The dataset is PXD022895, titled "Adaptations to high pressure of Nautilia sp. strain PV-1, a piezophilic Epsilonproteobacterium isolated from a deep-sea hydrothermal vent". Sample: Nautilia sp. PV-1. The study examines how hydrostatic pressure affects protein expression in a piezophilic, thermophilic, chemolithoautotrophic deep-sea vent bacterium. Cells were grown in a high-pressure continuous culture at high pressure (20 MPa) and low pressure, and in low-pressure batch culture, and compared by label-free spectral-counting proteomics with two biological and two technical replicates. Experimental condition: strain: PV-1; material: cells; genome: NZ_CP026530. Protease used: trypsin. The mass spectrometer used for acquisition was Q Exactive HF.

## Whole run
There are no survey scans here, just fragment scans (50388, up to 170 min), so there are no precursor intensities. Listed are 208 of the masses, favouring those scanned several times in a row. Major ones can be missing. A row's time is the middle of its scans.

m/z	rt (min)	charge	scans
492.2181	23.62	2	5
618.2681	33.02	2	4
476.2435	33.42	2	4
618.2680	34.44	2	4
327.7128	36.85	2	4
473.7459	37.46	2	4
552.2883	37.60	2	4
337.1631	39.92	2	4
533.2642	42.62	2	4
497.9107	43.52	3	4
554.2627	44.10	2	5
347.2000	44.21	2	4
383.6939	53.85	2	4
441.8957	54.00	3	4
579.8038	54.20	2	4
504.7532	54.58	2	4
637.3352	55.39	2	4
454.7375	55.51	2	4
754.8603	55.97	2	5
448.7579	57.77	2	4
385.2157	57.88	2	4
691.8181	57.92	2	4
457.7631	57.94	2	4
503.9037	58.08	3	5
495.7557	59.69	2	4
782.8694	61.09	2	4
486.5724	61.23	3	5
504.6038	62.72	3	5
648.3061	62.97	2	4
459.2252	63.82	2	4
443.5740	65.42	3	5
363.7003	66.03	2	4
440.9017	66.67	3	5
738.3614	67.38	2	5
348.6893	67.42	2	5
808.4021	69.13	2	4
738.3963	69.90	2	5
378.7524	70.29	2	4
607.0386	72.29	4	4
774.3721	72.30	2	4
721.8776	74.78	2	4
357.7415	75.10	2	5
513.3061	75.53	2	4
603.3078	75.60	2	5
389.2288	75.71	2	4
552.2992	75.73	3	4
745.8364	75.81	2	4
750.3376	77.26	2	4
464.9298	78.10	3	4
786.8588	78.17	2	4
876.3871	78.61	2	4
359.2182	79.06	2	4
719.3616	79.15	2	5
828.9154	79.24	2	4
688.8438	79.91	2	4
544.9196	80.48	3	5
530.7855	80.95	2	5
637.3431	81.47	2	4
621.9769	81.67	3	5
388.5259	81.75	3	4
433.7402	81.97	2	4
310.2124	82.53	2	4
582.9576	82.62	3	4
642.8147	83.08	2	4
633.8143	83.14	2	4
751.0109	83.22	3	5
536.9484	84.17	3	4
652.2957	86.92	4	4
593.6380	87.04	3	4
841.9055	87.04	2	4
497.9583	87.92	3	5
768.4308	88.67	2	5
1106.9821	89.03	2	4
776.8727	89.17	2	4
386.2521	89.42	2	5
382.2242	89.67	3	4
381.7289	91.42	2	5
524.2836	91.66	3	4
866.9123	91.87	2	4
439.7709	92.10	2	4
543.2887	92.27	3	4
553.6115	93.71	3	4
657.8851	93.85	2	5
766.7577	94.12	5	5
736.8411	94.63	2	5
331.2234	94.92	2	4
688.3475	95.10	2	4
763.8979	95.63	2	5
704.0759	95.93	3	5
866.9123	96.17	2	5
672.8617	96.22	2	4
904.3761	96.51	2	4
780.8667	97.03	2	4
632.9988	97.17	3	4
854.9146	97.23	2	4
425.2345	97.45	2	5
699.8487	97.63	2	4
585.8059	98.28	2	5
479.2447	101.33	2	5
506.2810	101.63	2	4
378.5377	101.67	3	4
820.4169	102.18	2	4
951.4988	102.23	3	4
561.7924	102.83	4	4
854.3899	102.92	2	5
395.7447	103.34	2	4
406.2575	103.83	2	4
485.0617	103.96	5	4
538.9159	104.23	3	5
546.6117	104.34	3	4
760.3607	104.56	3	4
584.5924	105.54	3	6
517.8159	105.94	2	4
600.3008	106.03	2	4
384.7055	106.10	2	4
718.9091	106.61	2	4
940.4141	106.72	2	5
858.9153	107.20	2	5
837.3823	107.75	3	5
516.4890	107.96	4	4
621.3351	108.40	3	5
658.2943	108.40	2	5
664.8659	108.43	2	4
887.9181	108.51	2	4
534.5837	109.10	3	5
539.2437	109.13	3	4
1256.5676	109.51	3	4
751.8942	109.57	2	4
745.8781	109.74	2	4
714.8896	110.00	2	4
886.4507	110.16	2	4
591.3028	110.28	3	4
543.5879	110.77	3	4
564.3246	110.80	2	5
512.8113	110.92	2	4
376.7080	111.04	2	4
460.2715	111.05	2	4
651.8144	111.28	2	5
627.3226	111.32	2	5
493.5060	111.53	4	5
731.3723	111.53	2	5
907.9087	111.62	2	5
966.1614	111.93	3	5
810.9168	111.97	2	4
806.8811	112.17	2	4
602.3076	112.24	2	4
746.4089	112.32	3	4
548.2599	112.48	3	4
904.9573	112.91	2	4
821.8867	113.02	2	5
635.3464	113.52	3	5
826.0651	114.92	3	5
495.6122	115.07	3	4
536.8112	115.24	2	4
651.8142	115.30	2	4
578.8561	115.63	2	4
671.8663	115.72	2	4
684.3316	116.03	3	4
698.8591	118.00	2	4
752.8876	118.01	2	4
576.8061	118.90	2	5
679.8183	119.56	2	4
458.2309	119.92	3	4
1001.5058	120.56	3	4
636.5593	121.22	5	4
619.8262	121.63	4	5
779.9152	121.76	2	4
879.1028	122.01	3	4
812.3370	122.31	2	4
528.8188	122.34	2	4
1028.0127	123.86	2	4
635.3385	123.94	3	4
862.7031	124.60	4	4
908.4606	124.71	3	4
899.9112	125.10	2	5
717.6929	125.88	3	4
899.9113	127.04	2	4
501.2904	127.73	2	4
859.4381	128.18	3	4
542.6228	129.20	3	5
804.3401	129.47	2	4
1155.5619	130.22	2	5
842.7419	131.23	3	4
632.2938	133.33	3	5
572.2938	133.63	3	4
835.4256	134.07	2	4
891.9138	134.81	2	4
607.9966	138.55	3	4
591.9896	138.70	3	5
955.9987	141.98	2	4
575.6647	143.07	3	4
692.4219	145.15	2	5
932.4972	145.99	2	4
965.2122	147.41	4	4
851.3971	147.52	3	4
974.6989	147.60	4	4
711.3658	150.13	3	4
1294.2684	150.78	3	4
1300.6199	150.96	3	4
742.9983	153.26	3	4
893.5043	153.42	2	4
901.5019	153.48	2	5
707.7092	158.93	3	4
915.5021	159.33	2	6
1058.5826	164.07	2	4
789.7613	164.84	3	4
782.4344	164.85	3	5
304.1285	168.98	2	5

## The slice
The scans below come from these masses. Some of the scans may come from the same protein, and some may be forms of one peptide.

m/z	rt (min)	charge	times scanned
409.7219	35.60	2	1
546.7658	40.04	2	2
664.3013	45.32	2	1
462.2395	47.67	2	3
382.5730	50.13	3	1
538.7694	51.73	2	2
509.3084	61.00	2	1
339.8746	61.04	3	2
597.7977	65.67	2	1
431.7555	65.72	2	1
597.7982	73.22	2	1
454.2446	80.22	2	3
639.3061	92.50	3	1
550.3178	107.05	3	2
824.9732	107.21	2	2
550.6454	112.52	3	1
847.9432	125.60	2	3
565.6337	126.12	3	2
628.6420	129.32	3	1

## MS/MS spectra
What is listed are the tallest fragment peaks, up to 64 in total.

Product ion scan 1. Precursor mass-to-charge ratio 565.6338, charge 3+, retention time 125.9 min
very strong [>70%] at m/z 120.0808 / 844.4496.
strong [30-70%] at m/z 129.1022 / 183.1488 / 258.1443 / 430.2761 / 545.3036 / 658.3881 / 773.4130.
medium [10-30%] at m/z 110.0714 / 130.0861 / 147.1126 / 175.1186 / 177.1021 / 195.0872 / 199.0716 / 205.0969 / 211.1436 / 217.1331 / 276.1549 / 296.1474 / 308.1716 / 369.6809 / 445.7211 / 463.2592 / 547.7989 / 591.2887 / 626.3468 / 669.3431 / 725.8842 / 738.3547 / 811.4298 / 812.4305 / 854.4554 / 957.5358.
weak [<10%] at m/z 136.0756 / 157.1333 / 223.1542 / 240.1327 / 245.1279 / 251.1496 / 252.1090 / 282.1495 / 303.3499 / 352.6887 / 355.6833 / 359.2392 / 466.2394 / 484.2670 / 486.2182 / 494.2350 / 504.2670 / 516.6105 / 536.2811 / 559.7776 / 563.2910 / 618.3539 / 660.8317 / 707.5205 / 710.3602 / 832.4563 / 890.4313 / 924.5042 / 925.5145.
Top hit: FPIENHLADIDALAR, probability 0.99
Source protein: Acetolactate synthase small subunit (ilvN, B9L9A5, Nautilia profundicola)
Interpreted peaks:
Imm-H: 110.0714
Imm-F: 120.0808
y1: 175.1186
int PI-CO: 183.1488
int PI: 211.1436
a2: 217.1331
int HL-CO: 223.1542
b2: 245.1279
int HL: 251.1496
int NH: 252.1090
y3: 359.2392
b6(2+): 369.6809
y4: 430.2761
int IENH: 494.2350
y14(3+): 516.6105
y5: 545.3036
y10(2+): 547.7989
int PIENH: 591.2887
y6: 658.3881
y12-NH3(2+): 660.8317
y12(2+): 669.3431
a6: 710.3602
y13(2+): 725.8842
b6: 738.3547
y7: 773.4130
y8: 844.4496
y9: 957.5358

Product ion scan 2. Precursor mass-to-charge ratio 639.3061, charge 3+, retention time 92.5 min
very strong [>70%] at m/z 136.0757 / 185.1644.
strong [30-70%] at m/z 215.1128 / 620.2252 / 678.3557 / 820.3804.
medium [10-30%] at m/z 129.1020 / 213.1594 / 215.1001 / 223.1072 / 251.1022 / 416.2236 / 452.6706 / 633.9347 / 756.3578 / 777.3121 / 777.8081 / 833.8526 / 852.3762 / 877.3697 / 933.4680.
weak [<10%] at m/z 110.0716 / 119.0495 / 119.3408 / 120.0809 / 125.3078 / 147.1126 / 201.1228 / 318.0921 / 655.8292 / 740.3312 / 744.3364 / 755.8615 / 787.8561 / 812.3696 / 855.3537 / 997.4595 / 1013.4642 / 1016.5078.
Top hit: VIESDDFIEKEM[Oxidation]AM[Oxidation]VK, probability 0.90
Source protein: Acetolactate synthase small subunit (ilvN, B9L9A5, Nautilia profundicola)
Interpreted peaks:
Imm-F: 120.0809
y1-H2O: 129.1020
y1: 147.1126
a2: 185.1644
b2: 213.1594
int SDD: 318.0921
y6: 740.3312
y12(2+): 744.3364
y13-CH4SO(2+): 755.8615
y13-CH4SO(2+) isotope: 756.3578
y13(2+): 787.8561
y14-CH4SO(2+): 820.3804
y14(2+): 852.3762
y8-CH4SO: 933.4680
y8: 997.4595

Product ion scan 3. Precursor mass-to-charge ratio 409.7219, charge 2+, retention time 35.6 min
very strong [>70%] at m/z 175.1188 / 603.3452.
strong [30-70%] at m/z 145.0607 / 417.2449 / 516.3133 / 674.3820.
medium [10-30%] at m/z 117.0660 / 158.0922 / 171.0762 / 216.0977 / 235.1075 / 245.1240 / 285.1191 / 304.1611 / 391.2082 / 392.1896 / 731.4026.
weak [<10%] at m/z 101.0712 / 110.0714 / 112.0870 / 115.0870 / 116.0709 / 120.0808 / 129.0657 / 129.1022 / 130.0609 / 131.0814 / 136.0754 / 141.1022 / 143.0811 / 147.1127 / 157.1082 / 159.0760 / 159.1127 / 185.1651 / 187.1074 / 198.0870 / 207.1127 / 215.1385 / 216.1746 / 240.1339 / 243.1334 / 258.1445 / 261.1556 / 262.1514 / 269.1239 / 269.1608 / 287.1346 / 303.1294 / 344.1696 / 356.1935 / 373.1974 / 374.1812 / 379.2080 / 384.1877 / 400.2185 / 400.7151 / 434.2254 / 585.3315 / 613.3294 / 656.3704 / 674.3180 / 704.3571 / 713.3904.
Top hit: SGASVIER, probability 0.99
Source protein: Acetolactate synthase small subunit (ilvN, B9L9A5, Nautilia profundicola)
Interpreted peaks:
int GA-CO: 101.0712
Imm-R-NH3: 112.0870
a2: 117.0660
int GA: 129.0657
int AS-CO: 131.0814
b2: 145.0607
y1-H2O: 157.1082
y1-NH3: 158.0922
int AS: 159.0760
int SV-CO: 159.1127
y1: 175.1188
int SV: 187.1074
b3-H2O: 198.0870
int IE-CO: 215.1385
b3: 216.0977
int ASV-H2O: 240.1339
int IE: 243.1334
int ASV: 258.1445
b4-H2O: 285.1191
y2-NH3: 287.1346
b4: 303.1294
y2: 304.1611
b5-H2O: 384.1877
y3-NH3: 400.2185
p-H2O(2+): 400.7151
y3: 417.2449
y4: 516.3133
y5-H2O: 585.3315
y5: 603.3452
y6-H2O: 656.3704
y6: 674.3820
y7-H2O: 713.3904
y7: 731.4026

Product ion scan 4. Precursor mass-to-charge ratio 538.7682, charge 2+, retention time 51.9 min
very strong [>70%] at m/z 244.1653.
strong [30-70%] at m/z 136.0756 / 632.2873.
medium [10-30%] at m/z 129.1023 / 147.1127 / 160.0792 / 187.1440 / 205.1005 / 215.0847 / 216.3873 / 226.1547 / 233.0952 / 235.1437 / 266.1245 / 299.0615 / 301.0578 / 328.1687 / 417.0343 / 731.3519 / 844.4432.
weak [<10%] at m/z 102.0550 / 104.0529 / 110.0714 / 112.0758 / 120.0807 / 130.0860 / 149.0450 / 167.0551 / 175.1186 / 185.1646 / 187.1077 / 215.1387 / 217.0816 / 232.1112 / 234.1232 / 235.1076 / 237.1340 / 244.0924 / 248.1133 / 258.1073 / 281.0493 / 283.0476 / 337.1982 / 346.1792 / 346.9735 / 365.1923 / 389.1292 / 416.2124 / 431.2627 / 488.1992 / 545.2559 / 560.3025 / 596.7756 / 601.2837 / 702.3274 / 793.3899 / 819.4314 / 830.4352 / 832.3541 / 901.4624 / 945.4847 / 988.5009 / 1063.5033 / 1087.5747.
Top hit: MTIVSEGDPK, probability 0.99
Source protein: Acetolactate synthase small subunit (ilvN, B9L9A5, Nautilia profundicola)
Interpreted peaks:
Imm-E: 102.0550
Imm-M: 104.0529
y1-H2O: 129.1023
y1-NH3: 130.0860
y1: 147.1127
int VS: 187.1077
int TI-CO: 187.1440
a2: 205.1005
b2-H2O: 215.0847
int TI: 215.1387
int SE: 217.0816
y2-H2O: 226.1547
b2: 233.0952
y2: 244.1653
b3-H2O: 328.1687
b3: 346.1792
int SEGD: 389.1292
y4: 416.2124
y5: 545.2559
y6: 632.2873
y7: 731.3519
y8: 844.4432
y9: 945.4847

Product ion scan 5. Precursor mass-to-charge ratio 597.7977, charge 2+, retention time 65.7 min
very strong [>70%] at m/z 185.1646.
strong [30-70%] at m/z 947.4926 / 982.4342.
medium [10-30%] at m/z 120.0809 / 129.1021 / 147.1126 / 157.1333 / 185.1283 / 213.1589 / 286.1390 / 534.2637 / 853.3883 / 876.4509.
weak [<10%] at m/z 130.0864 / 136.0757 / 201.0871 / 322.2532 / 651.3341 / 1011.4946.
Top hit: VIESDDFIEK, probability 0.90
Source protein: Acetolactate synthase small subunit (ilvN, B9L9A5, Nautilia profundicola)
Interpreted peaks:
Imm-F: 120.0809
y1-H2O: 129.1021
y1-NH3: 130.0864
y1: 147.1126
a2: 185.1646
b2: 213.1589
y5: 651.3341
y7: 853.3883
y8: 982.4342

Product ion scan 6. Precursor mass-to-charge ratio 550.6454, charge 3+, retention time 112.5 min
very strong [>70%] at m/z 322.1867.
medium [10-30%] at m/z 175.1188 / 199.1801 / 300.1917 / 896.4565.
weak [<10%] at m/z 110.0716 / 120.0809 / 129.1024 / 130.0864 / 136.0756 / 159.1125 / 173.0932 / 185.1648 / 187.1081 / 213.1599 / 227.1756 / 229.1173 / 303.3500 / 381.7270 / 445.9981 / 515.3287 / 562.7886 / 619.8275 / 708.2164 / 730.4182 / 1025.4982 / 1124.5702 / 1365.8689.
Top hit: IISVIVEN[Deamidated]EHGVLAR, probability 0.85
Source protein: Acetolactate synthase small subunit (ilvN, B9L9A5, Nautilia profundicola)
Interpreted peaks:
Imm-H: 110.0716
y1: 175.1188
a2: 199.1801
b2: 227.1756
int ISV: 300.1917
y5: 515.3287
y10(2+): 562.7886
y8: 896.4565
y9: 1025.4982
y10: 1124.5702

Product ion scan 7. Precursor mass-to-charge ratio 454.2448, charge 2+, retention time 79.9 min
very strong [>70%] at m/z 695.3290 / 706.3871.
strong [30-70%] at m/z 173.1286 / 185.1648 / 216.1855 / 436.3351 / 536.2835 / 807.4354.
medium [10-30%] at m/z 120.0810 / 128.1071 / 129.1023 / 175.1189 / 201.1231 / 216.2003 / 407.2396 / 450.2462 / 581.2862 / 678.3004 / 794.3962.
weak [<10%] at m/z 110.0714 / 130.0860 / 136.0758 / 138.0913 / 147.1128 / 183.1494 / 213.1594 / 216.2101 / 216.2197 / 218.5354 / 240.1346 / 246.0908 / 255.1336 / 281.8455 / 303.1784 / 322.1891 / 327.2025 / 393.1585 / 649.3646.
Top hit: IVNMFAGR, probability 0.99
Source protein: Acetolactate synthase small subunit (ilvN, B9L9A5, Nautilia profundicola)
Interpreted peaks:
Imm-F: 120.0810
y1: 175.1189
a2: 185.1648
b2: 213.1594
int NM: 246.0908
y3: 303.1784
b3: 327.2025
int NMF: 393.1585
y4: 450.2462
y5: 581.2862
y6-NH3: 678.3004
y6: 695.3290
y7: 794.3962

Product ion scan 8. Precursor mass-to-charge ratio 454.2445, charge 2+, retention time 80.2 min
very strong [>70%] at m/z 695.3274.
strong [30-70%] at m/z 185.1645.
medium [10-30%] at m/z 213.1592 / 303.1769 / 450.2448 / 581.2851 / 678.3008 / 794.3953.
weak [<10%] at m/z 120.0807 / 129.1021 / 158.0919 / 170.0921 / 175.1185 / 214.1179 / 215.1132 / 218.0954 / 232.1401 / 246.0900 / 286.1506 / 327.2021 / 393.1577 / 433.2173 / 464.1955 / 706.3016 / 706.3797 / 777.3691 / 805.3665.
The same precursor as scan 7 and at about the same time. The peaks in common include that scan's b2, b3, y1, y3, y4, y5, y6 and y7.
Top hit: IVNMFAGR, probability 0.99
Source protein: Acetolactate synthase small subunit (ilvN, B9L9A5, Nautilia profundicola)
Interpreted peaks:
Imm-F: 120.0807
y1-NH3: 158.0919
y1: 175.1185
a2: 185.1645
b2: 213.1592
int VN: 214.1179
y2-NH3: 215.1132
int NM-CO: 218.0954
y2: 232.1401
int NM: 246.0900
y3-NH3: 286.1506
y3: 303.1769
b3: 327.2021
int NMF: 393.1577
y4-NH3: 433.2173
y4: 450.2448
int NMFA: 464.1955
y5: 581.2851
y6-NH3: 678.3008
y6: 695.3274
y7-NH3: 777.3691
y7: 794.3953

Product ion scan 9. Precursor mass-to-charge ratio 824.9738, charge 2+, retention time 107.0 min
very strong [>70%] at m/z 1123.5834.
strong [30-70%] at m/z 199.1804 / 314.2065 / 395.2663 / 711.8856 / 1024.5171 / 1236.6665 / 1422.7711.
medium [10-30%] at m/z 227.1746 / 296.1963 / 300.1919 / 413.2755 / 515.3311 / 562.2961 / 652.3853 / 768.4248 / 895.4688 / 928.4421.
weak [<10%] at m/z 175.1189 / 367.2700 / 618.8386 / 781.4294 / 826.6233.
Compared with scan 6, the neutral mass is about 0.98 Da lighter. The peaks in common include that scan's b2, y1 and y5. Shifted by that mass, divided by the ion's charge: that scan's y8 to 895.4688, y9 to 1024.5171, y10 to 1123.5834, y10(2+) to 562.2961.
Top hit: IISVIVENEHGVLAR, probability 0.99
Source protein: Acetolactate synthase small subunit (ilvN, B9L9A5, Nautilia profundicola)
Interpreted peaks:
y1: 175.1189
a2: 199.1804
b2: 227.1746
b3-H2O: 296.1963
int ISV: 300.1919
b3: 314.2065
b4-H2O: 395.2663
b4: 413.2755
y5: 515.3311
y10(2+): 562.2961
y11(2+): 618.8386
y6: 652.3853
y13(2+): 711.8856
y14(2+): 768.4248
y7: 781.4294
y8: 895.4688
y9: 1024.5171
y10: 1123.5834
y11: 1236.6665
y13: 1422.7711

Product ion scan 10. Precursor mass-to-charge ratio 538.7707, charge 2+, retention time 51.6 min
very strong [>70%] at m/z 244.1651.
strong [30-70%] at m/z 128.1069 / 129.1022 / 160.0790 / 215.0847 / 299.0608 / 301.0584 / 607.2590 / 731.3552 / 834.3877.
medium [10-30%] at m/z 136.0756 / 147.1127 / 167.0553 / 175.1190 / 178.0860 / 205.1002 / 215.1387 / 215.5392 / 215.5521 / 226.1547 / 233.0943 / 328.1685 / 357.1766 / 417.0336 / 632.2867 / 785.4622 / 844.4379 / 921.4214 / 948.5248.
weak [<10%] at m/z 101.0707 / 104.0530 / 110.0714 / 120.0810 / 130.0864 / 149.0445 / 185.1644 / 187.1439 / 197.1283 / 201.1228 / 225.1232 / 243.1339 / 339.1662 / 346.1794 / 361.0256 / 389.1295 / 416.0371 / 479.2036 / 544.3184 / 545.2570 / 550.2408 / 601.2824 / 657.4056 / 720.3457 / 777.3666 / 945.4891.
Same precursor as scan 4 and at about the same time. The peaks in common include scan 4's b3, y1, y2, y5, y6, y7, y8 and y9.
Top hit: MTIVSEGDPK, probability 0.99
Source protein: Acetolactate synthase small subunit (ilvN, B9L9A5, Nautilia profundicola)
Interpreted peaks:
Imm-M: 104.0530
y1-H2O: 129.1022
y1-NH3: 130.0864
y1: 147.1127
a2: 205.1002
b2-H2O: 215.0847
y2-H2O: 226.1547
b2: 233.0943
y2: 244.1651
b3-H2O: 328.1685
b3: 346.1794
y7-H2O(2+): 357.1766
int SEGD: 389.1295
y5: 545.2570
y6: 632.2867
y7: 731.3552
y8: 844.4379
y9: 945.4891

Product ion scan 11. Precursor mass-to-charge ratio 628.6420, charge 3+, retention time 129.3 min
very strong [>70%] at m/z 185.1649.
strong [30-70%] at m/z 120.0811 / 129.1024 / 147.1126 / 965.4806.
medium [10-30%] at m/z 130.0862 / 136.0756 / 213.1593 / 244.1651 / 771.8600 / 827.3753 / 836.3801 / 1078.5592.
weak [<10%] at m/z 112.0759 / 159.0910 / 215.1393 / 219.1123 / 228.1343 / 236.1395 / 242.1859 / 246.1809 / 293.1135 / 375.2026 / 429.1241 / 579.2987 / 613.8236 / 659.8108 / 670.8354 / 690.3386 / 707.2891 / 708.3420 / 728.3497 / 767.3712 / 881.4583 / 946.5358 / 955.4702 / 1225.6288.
Against scan 2, the neutral mass is about 31.99 Da lighter. Shared peaks include scan 2's b2 and y1. Moved by the same mass, divided by the ion's charge: that scan's y6 to 708.3420, y8 to 965.4806, y12(2+) to 728.3497, y13(2+) to 771.8600, y14(2+) to 836.3801.
Top hit: VIESDDFIEKEMAMVK, probability 0.99
Source protein: Acetolactate synthase small subunit (ilvN, B9L9A5, Nautilia profundicola)
Interpreted peaks:
Imm-F: 120.0811
y1-H2O: 129.1024
y1-NH3: 130.0862
y1: 147.1126
a2: 185.1649
b2: 213.1593
y2: 246.1809
y5: 579.2987
y11(2+): 670.8354
y6-H2O: 690.3386
y6: 708.3420
y12(2+): 728.3497
y13(2+): 771.8600
y14-H2O(2+): 827.3753
y14(2+): 836.3801
y8: 965.4806
y9: 1078.5592
y10: 1225.6288

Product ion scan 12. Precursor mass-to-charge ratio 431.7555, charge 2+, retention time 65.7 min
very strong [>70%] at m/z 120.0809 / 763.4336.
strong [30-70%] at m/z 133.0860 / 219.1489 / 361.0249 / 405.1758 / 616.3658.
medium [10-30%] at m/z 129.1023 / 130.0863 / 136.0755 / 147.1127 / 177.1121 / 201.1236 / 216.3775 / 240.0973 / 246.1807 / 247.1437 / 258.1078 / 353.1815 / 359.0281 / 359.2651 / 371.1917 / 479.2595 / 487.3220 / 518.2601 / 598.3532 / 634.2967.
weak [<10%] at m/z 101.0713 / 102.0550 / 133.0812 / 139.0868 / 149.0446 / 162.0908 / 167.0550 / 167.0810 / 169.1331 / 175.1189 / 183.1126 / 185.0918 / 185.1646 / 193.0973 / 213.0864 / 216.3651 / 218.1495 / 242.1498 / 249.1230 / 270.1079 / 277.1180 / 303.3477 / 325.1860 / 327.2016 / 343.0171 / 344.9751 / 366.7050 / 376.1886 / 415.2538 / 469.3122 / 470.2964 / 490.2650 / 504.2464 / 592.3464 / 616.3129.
Top hit: VFEQIVK, probability 0.99
Source protein: Acetolactate synthase small subunit (ilvN, B9L9A5, Nautilia profundicola)
Interpreted peaks:
Imm-Q: 101.0713
Imm-E: 102.0550
Imm-F: 120.0809
y1-H2O: 129.1023
y1-NH3: 130.0863
y1: 147.1127
a2: 219.1489
int EQ-H2O: 240.0973
int QI: 242.1498
y2: 246.1807
b2: 247.1437
int FE-CO: 249.1230
int EQ: 258.1078
int FE: 277.1180
int EQI-H2O: 353.1815
y3: 359.2651
int EQI: 371.1917
b3: 376.1886
int FEQ: 405.1758
y4-H2O: 469.3122
y4-NH3: 470.2964
y4: 487.3220
b4: 504.2464
int FEQI: 518.2601
y5-H2O: 598.3532
y5: 616.3658
y6: 763.4336

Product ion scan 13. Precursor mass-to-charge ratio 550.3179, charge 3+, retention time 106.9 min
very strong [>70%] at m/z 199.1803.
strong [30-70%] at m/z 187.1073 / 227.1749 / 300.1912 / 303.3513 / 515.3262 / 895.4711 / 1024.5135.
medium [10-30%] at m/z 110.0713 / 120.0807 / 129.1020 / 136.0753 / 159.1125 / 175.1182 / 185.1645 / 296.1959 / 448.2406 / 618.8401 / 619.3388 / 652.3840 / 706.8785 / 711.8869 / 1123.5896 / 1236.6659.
Same neutral mass as scan 9, in a different charge state and at about the same time. The peaks in common include that scan's y5, y6, y8, y9, y10, y11, y11(2+) and y13(2+).
Top hit: IISVIVENEHGVLAR, probability 0.99
Source protein: Acetolactate synthase small subunit (ilvN, B9L9A5, Nautilia profundicola)
Interpreted peaks:
Imm-H: 110.0713
int SV-CO: 159.1125
y1: 175.1182
int SV: 187.1073
a2: 199.1803
b2: 227.1749
b3-H2O: 296.1959
int ISV: 300.1912
y8(2+): 448.2406
y5: 515.3262
y11(2+): 618.8401
y11(2+) isotope: 619.3388
y6: 652.3840
y13(2+): 711.8869
y8: 895.4711
y9: 1024.5135
y10: 1123.5896
y11: 1236.6659

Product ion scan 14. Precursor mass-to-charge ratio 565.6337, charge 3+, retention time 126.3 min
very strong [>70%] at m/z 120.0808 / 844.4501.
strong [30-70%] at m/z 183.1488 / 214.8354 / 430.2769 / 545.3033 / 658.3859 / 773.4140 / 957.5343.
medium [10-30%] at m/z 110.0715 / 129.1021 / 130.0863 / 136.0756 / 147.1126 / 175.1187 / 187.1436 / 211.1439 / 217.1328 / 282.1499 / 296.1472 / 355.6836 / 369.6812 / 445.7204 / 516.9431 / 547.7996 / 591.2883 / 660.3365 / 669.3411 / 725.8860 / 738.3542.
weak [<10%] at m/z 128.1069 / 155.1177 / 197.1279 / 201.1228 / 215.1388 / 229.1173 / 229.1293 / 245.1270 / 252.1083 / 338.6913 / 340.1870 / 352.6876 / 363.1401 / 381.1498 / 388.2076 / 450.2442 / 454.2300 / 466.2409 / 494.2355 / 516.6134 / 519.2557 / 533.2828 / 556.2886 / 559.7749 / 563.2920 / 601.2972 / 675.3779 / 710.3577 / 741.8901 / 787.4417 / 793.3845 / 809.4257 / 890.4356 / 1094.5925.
Same precursor as scan 1 and at about the same time. Shared peaks include that scan's y6, y7, y8, y9, y10(2+), y12(2+), y13(2+) and y14(3+).
Top hit: FPIENHLADIDALAR, probability 0.99
Source protein: Acetolactate synthase small subunit (ilvN, B9L9A5, Nautilia profundicola)
Interpreted peaks:
Imm-H: 110.0715
Imm-F: 120.0808
y1: 175.1187
int PI-CO: 183.1488
int DI-CO: 201.1228
int PI: 211.1439
a2: 217.1328
int DI: 229.1173
y2-NH3: 229.1293
b2: 245.1270
int NH: 252.1083
int PIE: 340.1870
int ENH-H2O: 363.1401
b6(2+): 369.6812
int ENH: 381.1498
y4: 430.2769
int PIEN: 454.2300
int IENH: 494.2355
y14(3+): 516.6134
y14(3+) isotope: 516.9431
b9(2+): 519.2557
y5: 545.3033
y10(2+): 547.7996
int PIENH: 591.2883
b5: 601.2972
y6: 658.3859
y12-H2O(2+): 660.3365
y12(2+): 669.3411
a6: 710.3577
y13(2+): 725.8860
b6: 738.3542
y7: 773.4140
y8: 844.4501
y9: 957.5343
y10: 1094.5925

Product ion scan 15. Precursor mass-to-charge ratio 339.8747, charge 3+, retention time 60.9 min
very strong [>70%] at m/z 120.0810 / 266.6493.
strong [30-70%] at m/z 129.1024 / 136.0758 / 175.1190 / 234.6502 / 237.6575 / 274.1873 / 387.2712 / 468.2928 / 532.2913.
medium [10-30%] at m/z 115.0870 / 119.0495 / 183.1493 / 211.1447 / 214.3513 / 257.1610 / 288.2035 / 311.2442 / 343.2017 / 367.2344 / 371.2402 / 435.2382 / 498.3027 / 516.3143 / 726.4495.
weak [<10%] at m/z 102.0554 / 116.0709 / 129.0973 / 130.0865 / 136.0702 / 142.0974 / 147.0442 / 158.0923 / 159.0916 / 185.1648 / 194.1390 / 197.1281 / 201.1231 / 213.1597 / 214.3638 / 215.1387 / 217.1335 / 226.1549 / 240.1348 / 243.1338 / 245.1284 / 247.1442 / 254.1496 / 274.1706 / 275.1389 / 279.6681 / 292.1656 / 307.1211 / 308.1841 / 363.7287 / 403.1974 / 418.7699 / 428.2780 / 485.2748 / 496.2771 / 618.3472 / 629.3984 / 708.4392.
Top hit: YKPIEIVR, probability 0.99
Source protein: Acetolactate synthase small subunit (ilvN, B9L9A5, Nautilia profundicola)
Interpreted peaks:
Imm-E: 102.0554
Imm-Y: 136.0758
y1-NH3: 158.0923
y1: 175.1190
y3(2+): 194.1390
y2-NH3: 257.1610
y2: 274.1873
b2-NH3: 275.1389
b2: 292.1656
y6(2+): 363.7287
y3: 387.2712
y7-H2O(2+): 418.7699
b4-NH3: 485.2748
y4-H2O: 498.3027
y4: 516.3143
y5: 629.3984
y6-H2O: 708.4392
y6: 726.4495

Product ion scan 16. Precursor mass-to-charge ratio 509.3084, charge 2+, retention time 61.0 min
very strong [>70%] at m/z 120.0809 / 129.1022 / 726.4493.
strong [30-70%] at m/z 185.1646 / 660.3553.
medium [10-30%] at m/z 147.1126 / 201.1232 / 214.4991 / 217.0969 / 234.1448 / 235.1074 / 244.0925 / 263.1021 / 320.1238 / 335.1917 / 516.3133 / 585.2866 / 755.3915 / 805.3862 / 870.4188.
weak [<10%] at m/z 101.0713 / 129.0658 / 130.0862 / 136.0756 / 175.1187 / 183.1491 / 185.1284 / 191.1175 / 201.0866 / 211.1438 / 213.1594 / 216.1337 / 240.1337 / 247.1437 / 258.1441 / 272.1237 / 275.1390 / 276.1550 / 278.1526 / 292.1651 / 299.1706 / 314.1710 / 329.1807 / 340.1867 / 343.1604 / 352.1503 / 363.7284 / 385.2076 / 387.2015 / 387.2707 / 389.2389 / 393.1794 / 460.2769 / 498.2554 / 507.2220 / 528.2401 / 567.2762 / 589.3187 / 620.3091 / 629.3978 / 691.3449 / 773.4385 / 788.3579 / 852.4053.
Same neutral mass as scan 15, in a different charge state and at about the same time. Shared peaks include scan 15's b2, y1, y3, y4, y5, y6 and y6(2+).
Top hit: YKPIEIVR, probability 0.95
Source protein: Acetolactate synthase small subunit (ilvN, B9L9A5, Nautilia profundicola)
Interpreted peaks:
Imm-Y: 136.0756
y1: 175.1187
b2-NH3: 275.1390
b2: 292.1651
y6(2+): 363.7284
y3: 387.2707
y4: 516.3133
y5: 629.3978
y6: 726.4493
Probably mixed in: AGDIAEAIEK (2+), giving b2 129.0658, y1 147.1126, b3 244.0925, y2 276.1550, y3 389.2389, y4 460.2769, y5 589.3187, y6 660.3553, y7 773.4385, b9 870.4188

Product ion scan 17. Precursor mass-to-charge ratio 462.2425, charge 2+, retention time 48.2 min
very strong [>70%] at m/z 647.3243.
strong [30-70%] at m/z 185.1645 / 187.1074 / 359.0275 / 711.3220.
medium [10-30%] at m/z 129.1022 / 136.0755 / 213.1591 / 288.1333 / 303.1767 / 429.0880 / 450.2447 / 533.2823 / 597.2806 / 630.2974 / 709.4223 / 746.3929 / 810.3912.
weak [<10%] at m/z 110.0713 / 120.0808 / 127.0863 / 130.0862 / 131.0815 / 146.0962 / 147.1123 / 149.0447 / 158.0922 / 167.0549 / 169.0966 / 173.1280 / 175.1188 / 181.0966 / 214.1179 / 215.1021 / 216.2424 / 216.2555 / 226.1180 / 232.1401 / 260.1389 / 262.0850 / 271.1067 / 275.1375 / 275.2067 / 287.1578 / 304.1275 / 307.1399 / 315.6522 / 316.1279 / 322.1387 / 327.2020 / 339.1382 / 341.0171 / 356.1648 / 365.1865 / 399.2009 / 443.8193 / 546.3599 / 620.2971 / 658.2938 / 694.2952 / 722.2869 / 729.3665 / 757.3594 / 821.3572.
Compared with scan 7, this peptide measures about 16.00 Da heavier. The peaks in common include scan 7's b2, b3, y1, y3 and y4. Moved by the same mass: that scan's y5 to 597.2806, y6 to 711.3220, y7 to 810.3912.
Top hit: IVNM[Oxidation]FAGR, probability 0.99
Source protein: Acetolactate synthase small subunit (ilvN, B9L9A5, Nautilia profundicola)
Interpreted peaks:
Imm-F: 120.0808
y1-NH3: 158.0922
y1: 175.1188
a2: 185.1645
b2: 213.1591
y2: 232.1401
y3: 303.1767
b3: 327.2020
y6(2+): 356.1648
y4: 450.2447
y5-CH4SO: 533.2823
y5: 597.2806
y6-CH4SO: 647.3243
y6-NH3: 694.2952
y6: 711.3220
y7-CH4SO: 746.3929
y7: 810.3912

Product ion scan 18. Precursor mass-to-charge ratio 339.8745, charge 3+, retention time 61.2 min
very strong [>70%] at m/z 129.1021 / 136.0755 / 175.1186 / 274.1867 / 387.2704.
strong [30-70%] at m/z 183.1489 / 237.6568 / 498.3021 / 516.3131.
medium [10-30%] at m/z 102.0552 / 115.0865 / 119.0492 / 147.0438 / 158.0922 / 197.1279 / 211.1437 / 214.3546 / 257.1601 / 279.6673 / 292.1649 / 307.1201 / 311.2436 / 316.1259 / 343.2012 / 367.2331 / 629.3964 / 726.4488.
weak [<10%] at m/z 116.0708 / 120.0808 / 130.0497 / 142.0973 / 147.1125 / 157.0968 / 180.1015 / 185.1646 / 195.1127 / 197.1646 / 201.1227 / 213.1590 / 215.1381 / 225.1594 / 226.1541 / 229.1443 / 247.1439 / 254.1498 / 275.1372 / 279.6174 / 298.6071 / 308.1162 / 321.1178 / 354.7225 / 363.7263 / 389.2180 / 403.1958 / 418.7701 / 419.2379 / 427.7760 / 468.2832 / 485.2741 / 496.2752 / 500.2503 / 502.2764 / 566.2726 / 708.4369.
The same neutral mass as scan 16, in a different charge state and at about the same time. Shared peaks include that scan's b2, y1, y3, y4, y5, y6 and y6(2+).
Top hit: YKPIEIVR, probability 0.99
Source protein: Acetolactate synthase small subunit (ilvN, B9L9A5, Nautilia profundicola)
Interpreted peaks:
Imm-E: 102.0552
Imm-Y: 136.0755
y1-NH3: 158.0922
y1: 175.1186
int PI-CO: 183.1489
int IV-CO: 185.1646
b3(2+): 195.1127
int PI: 211.1437
int IV: 213.1590
int KP: 226.1541
y2-NH3: 257.1601
y2: 274.1867
b2-NH3: 275.1372
b2: 292.1649
y6-H2O(2+): 354.7225
y6(2+): 363.7263
y3: 387.2704
b3: 389.2180
y7-H2O(2+): 418.7701
y7(2+): 427.7760
int KPIE: 468.2832
b4-NH3: 485.2741
y4-H2O: 498.3021
y4: 516.3131
y5: 629.3964
y6-H2O: 708.4369
y6: 726.4488

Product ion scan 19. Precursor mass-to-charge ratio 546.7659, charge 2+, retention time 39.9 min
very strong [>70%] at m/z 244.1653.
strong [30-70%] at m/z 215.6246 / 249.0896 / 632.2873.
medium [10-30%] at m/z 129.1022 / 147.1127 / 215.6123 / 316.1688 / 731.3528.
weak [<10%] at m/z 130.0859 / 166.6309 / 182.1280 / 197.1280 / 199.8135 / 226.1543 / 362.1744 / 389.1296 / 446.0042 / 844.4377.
Against scan 10, the neutral mass is about 15.99 Da heavier. The peaks in common include scan 10's y1, y2, y6, y7 and y8. Moved by the same mass: scan 10's b2 to 249.0896, b3 to 362.1744.
Top hit: M[Oxidation]TIVSEGDPK, probability 0.99
Source protein: Acetolactate synthase small subunit (ilvN, B9L9A5, Nautilia profundicola)
Interpreted peaks:
y1-H2O: 129.1022
y1-NH3: 130.0859
y1: 147.1127
y2-H2O: 226.1543
y2: 244.1653
b2: 249.0896
b3: 362.1744
int SEGD: 389.1296
y6: 632.2873
y7: 731.3528
y8: 844.4377

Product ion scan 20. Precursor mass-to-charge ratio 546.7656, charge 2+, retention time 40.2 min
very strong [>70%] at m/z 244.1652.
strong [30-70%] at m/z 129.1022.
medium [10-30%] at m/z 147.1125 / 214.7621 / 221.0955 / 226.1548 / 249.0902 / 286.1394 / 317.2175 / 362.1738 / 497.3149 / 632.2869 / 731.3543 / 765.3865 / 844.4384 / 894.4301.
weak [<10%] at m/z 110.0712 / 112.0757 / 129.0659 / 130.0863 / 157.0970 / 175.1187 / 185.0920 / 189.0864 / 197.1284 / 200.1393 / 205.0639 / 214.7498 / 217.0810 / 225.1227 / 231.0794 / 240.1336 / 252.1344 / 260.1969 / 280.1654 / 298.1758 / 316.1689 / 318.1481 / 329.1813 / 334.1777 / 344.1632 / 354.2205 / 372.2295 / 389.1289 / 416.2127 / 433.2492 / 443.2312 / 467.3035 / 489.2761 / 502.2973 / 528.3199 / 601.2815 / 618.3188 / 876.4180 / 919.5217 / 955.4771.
The same precursor as scan 19 and at about the same time. Recurring here: scan 19's b2, b3, y1, y2, y6, y7 and y8.
Top hit: M[Oxidation]TIVSEGDPK, probability 0.99
Source protein: Acetolactate synthase small subunit (ilvN, B9L9A5, Nautilia profundicola)
Interpreted peaks:
y1-H2O: 129.1022
y1-NH3: 130.0863
y1: 147.1125
b2-CH4SO: 185.0920
int SE-CO: 189.0864
int SE: 217.0810
a2: 221.0955
y2-H2O: 226.1548
b2-H2O: 231.0794
y2: 244.1652
b2: 249.0902
b3-CH4SO: 298.1758
a3: 334.1777
b3-H2O: 344.1632
b3: 362.1738
int SEGD: 389.1289
y4: 416.2127
b4-H2O: 443.2312
y6: 632.2869
y7: 731.3543
y8: 844.4384

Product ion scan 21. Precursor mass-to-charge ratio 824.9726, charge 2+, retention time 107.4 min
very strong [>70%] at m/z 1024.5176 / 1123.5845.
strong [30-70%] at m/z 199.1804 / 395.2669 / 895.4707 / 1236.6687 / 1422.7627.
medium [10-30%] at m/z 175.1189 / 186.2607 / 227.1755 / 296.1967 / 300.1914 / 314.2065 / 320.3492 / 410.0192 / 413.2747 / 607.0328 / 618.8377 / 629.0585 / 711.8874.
The same neutral mass as scan 13, at another charge. Recurring here: scan 13's b2, y1, y8, y9, y10, y11, y11(2+) and y13(2+).
Top hit: IISVIVENEHGVLAR, probability 0.99
Source protein: Acetolactate synthase small subunit (ilvN, B9L9A5, Nautilia profundicola)
Interpreted peaks:
y1: 175.1189
a2: 199.1804
b2: 227.1755
b3-H2O: 296.1967
int ISV: 300.1914
b3: 314.2065
b4-H2O: 395.2669
b4: 413.2747
y11(2+): 618.8377
y13(2+): 711.8874
y8: 895.4707
y9: 1024.5176
y10: 1123.5845
y11: 1236.6687
y13: 1422.7627

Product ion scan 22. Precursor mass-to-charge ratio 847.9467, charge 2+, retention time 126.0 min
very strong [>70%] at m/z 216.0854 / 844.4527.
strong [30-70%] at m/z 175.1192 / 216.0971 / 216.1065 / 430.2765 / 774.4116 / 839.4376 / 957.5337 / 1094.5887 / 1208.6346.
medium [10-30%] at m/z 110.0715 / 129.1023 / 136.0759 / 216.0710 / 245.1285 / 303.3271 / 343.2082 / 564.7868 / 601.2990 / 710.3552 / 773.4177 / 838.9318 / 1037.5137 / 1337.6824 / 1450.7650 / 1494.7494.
Same neutral mass as scan 14, at another charge and at about the same time. Shared peaks include scan 14's b2, b5, y1, y4, y7, y8, y9 and y10.
Top hit: FPIENHLADIDALAR, probability 0.99
Source protein: Acetolactate synthase small subunit (ilvN, B9L9A5, Nautilia profundicola)
Interpreted peaks:
Imm-H: 110.0715
y1: 175.1192
b2: 245.1285
y4: 430.2765
b5: 601.2990
y7: 773.4177
y14(2+): 774.4116
p-NH3(2+): 839.4376
y8: 844.4527
y9: 957.5337
b9: 1037.5137
y10: 1094.5887
y11: 1208.6346
y12: 1337.6824
y13: 1450.7650

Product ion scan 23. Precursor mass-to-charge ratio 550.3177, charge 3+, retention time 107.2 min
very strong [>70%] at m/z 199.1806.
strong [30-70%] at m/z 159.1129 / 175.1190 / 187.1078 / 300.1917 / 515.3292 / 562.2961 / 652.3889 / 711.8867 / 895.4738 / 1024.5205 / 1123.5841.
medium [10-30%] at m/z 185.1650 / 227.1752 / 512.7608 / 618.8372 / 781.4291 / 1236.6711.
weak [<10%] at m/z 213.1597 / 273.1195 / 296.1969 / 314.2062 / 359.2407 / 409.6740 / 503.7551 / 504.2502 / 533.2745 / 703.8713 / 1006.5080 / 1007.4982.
The same precursor as scan 13 and at about the same time. The peaks in common include scan 13's y5, y6, y8, y9, y10, y11, y11(2+) and y13(2+).
Top hit: IISVIVENEHGVLAR, probability 0.99
Source protein: Acetolactate synthase small subunit (ilvN, B9L9A5, Nautilia profundicola)
Interpreted peaks:
int SV-CO: 159.1129
y1: 175.1190
int VI-CO: 185.1650
int SV: 187.1078
a2: 199.1806
int VI: 213.1597
b2: 227.1752
b3-H2O: 296.1969
int ISV: 300.1917
b3: 314.2062
y3: 359.2407
y9-H2O(2+): 503.7551
y9-NH3(2+): 504.2502
y9(2+): 512.7608
y5: 515.3292
y10(2+): 562.2961
y11(2+): 618.8372
y6: 652.3889
y13(2+): 711.8867
y7: 781.4291
y8: 895.4738
y9-H2O: 1006.5080
y9-NH3: 1007.4982
y9: 1024.5205
y10: 1123.5841
y11: 1236.6711

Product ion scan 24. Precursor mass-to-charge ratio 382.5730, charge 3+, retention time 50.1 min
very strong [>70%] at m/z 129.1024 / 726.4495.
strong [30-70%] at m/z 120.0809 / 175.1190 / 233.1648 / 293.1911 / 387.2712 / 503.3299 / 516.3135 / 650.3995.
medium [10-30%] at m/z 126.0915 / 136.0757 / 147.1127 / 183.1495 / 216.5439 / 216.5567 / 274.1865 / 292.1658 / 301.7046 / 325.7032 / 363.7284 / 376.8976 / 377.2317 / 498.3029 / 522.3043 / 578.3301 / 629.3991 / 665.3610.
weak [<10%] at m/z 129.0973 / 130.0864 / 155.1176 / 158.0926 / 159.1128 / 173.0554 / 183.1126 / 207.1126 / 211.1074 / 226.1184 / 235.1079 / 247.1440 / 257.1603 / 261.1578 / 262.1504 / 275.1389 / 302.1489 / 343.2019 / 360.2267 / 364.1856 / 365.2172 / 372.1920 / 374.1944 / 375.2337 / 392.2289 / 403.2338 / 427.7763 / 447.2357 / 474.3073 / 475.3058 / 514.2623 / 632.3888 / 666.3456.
Relative to scan 15, the neutral mass is about 128.09 Da heavier. Shared peaks include scan 15's y1, y2, y3, y4, y5, y6 and y6(2+).
Top hit: KYKPIEIVR, probability 0.99
Source protein: Acetolactate synthase small subunit (ilvN, B9L9A5, Nautilia profundicola)
Interpreted peaks:
Imm-Y: 136.0757
y1-NH3: 158.0926
y1: 175.1190
y2-NH3: 257.1603
y2: 274.1865
b2-NH3: 275.1389
b2: 292.1658
y6(2+): 363.7284
p-NH3(3+): 376.8976
p-NH3(3+) isotope: 377.2317
y3: 387.2712
b3-NH3: 403.2338
y7(2+): 427.7763
y4-H2O: 498.3029
y4: 516.3135
y5: 629.3991
y6: 726.4495

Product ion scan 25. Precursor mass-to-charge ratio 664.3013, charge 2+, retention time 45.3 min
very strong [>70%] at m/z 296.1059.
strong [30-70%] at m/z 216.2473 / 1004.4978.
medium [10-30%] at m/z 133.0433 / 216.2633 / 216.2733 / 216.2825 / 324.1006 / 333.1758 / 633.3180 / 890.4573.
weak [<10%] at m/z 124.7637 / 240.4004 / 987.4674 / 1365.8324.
Top hit: C[Carbamidomethyl]YNGSISNVGEK, probability 0.90
Source protein: Acetolactate synthase small subunit (ilvN, B9L9A5, Nautilia profundicola)
Interpreted peaks:
a1: 133.0433
a2: 296.1059
b2: 324.1006
y3: 333.1758
y6: 633.3180
y9: 890.4573
y10-NH3: 987.4674
y10: 1004.4978

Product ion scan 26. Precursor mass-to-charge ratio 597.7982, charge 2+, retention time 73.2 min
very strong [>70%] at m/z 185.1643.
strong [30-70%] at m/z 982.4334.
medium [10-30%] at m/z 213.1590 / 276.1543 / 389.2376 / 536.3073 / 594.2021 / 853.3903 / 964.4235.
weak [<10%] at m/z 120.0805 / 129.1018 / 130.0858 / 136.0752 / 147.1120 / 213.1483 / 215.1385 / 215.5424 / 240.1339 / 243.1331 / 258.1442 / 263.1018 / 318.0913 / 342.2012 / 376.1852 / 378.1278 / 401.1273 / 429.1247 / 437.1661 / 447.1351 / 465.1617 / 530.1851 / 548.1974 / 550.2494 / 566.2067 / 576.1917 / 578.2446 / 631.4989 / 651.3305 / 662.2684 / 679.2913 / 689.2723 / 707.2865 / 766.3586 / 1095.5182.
The same precursor as scan 5, but 8 min later. Shared peaks include that scan's b2, y1, y5, y7 and y8.
Top hit: VIESDDFIEK, probability 0.99
Source protein: Acetolactate synthase small subunit (ilvN, B9L9A5, Nautilia profundicola)
Interpreted peaks:
Imm-F: 120.0805
y1-H2O: 129.1018
y1-NH3: 130.0858
y1: 147.1120
a2: 185.1643
b2: 213.1590
int IE-CO: 215.1385
int IE: 243.1331
y2-H2O: 258.1442
int DF: 263.1018
y2: 276.1543
int SDD: 318.0913
b3: 342.2012
int DFI: 376.1852
int DDF: 378.1278
y3: 389.2376
int ESDD: 447.1351
int SDDF: 465.1617
y4: 536.3073
y5: 651.3305
y6: 766.3586
y7: 853.3903
y8-H2O: 964.4235
y8: 982.4334
y9: 1095.5182

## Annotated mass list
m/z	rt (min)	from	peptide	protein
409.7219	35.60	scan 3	SGASVIER	ilvN
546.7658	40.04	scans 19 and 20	M[Oxidation]TIVSEGDPK	ilvN
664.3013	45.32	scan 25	C[Carbamidomethyl]YNGSISNVGEK	ilvN
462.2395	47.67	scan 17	IVNM[Oxidation]FAGR	ilvN
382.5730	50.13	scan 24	KYKPIEIVR	ilvN
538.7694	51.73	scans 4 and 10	MTIVSEGDPK	ilvN
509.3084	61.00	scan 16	YKPIEIVR	ilvN
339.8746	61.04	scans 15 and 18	YKPIEIVR	ilvN
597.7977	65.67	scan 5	VIESDDFIEK	ilvN
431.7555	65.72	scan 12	VFEQIVK	ilvN
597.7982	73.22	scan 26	VIESDDFIEK	ilvN
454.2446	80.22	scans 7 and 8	IVNMFAGR	ilvN
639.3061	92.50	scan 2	VIESDDFIEKEM[Oxidation]AM[Oxidation]VK	ilvN
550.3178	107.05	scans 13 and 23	IISVIVENEHGVLAR	ilvN
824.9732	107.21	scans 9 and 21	IISVIVENEHGVLAR	ilvN
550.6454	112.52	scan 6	IISVIVEN[Deamidated]EHGVLAR	ilvN
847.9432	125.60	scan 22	FPIENHLADIDALAR	ilvN
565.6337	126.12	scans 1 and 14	FPIENHLADIDALAR	ilvN
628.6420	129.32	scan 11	VIESDDFIEKEMAMVK	ilvN

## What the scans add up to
- Scans 1, 2, 3, 4, 5, 6, 7, 8, 9, 10, 11, 12, 13, 14, 15, 16, 17, 18, 19, 20, 21, 22, 23, 24, 25 and 26: 11 peptides of Acetolactate synthase small subunit (ilvN, B9L9A5, Nautilia profundicola). These scans cover residues 4-26, 46-62, 73-115 and 137-153 of its 153 residues.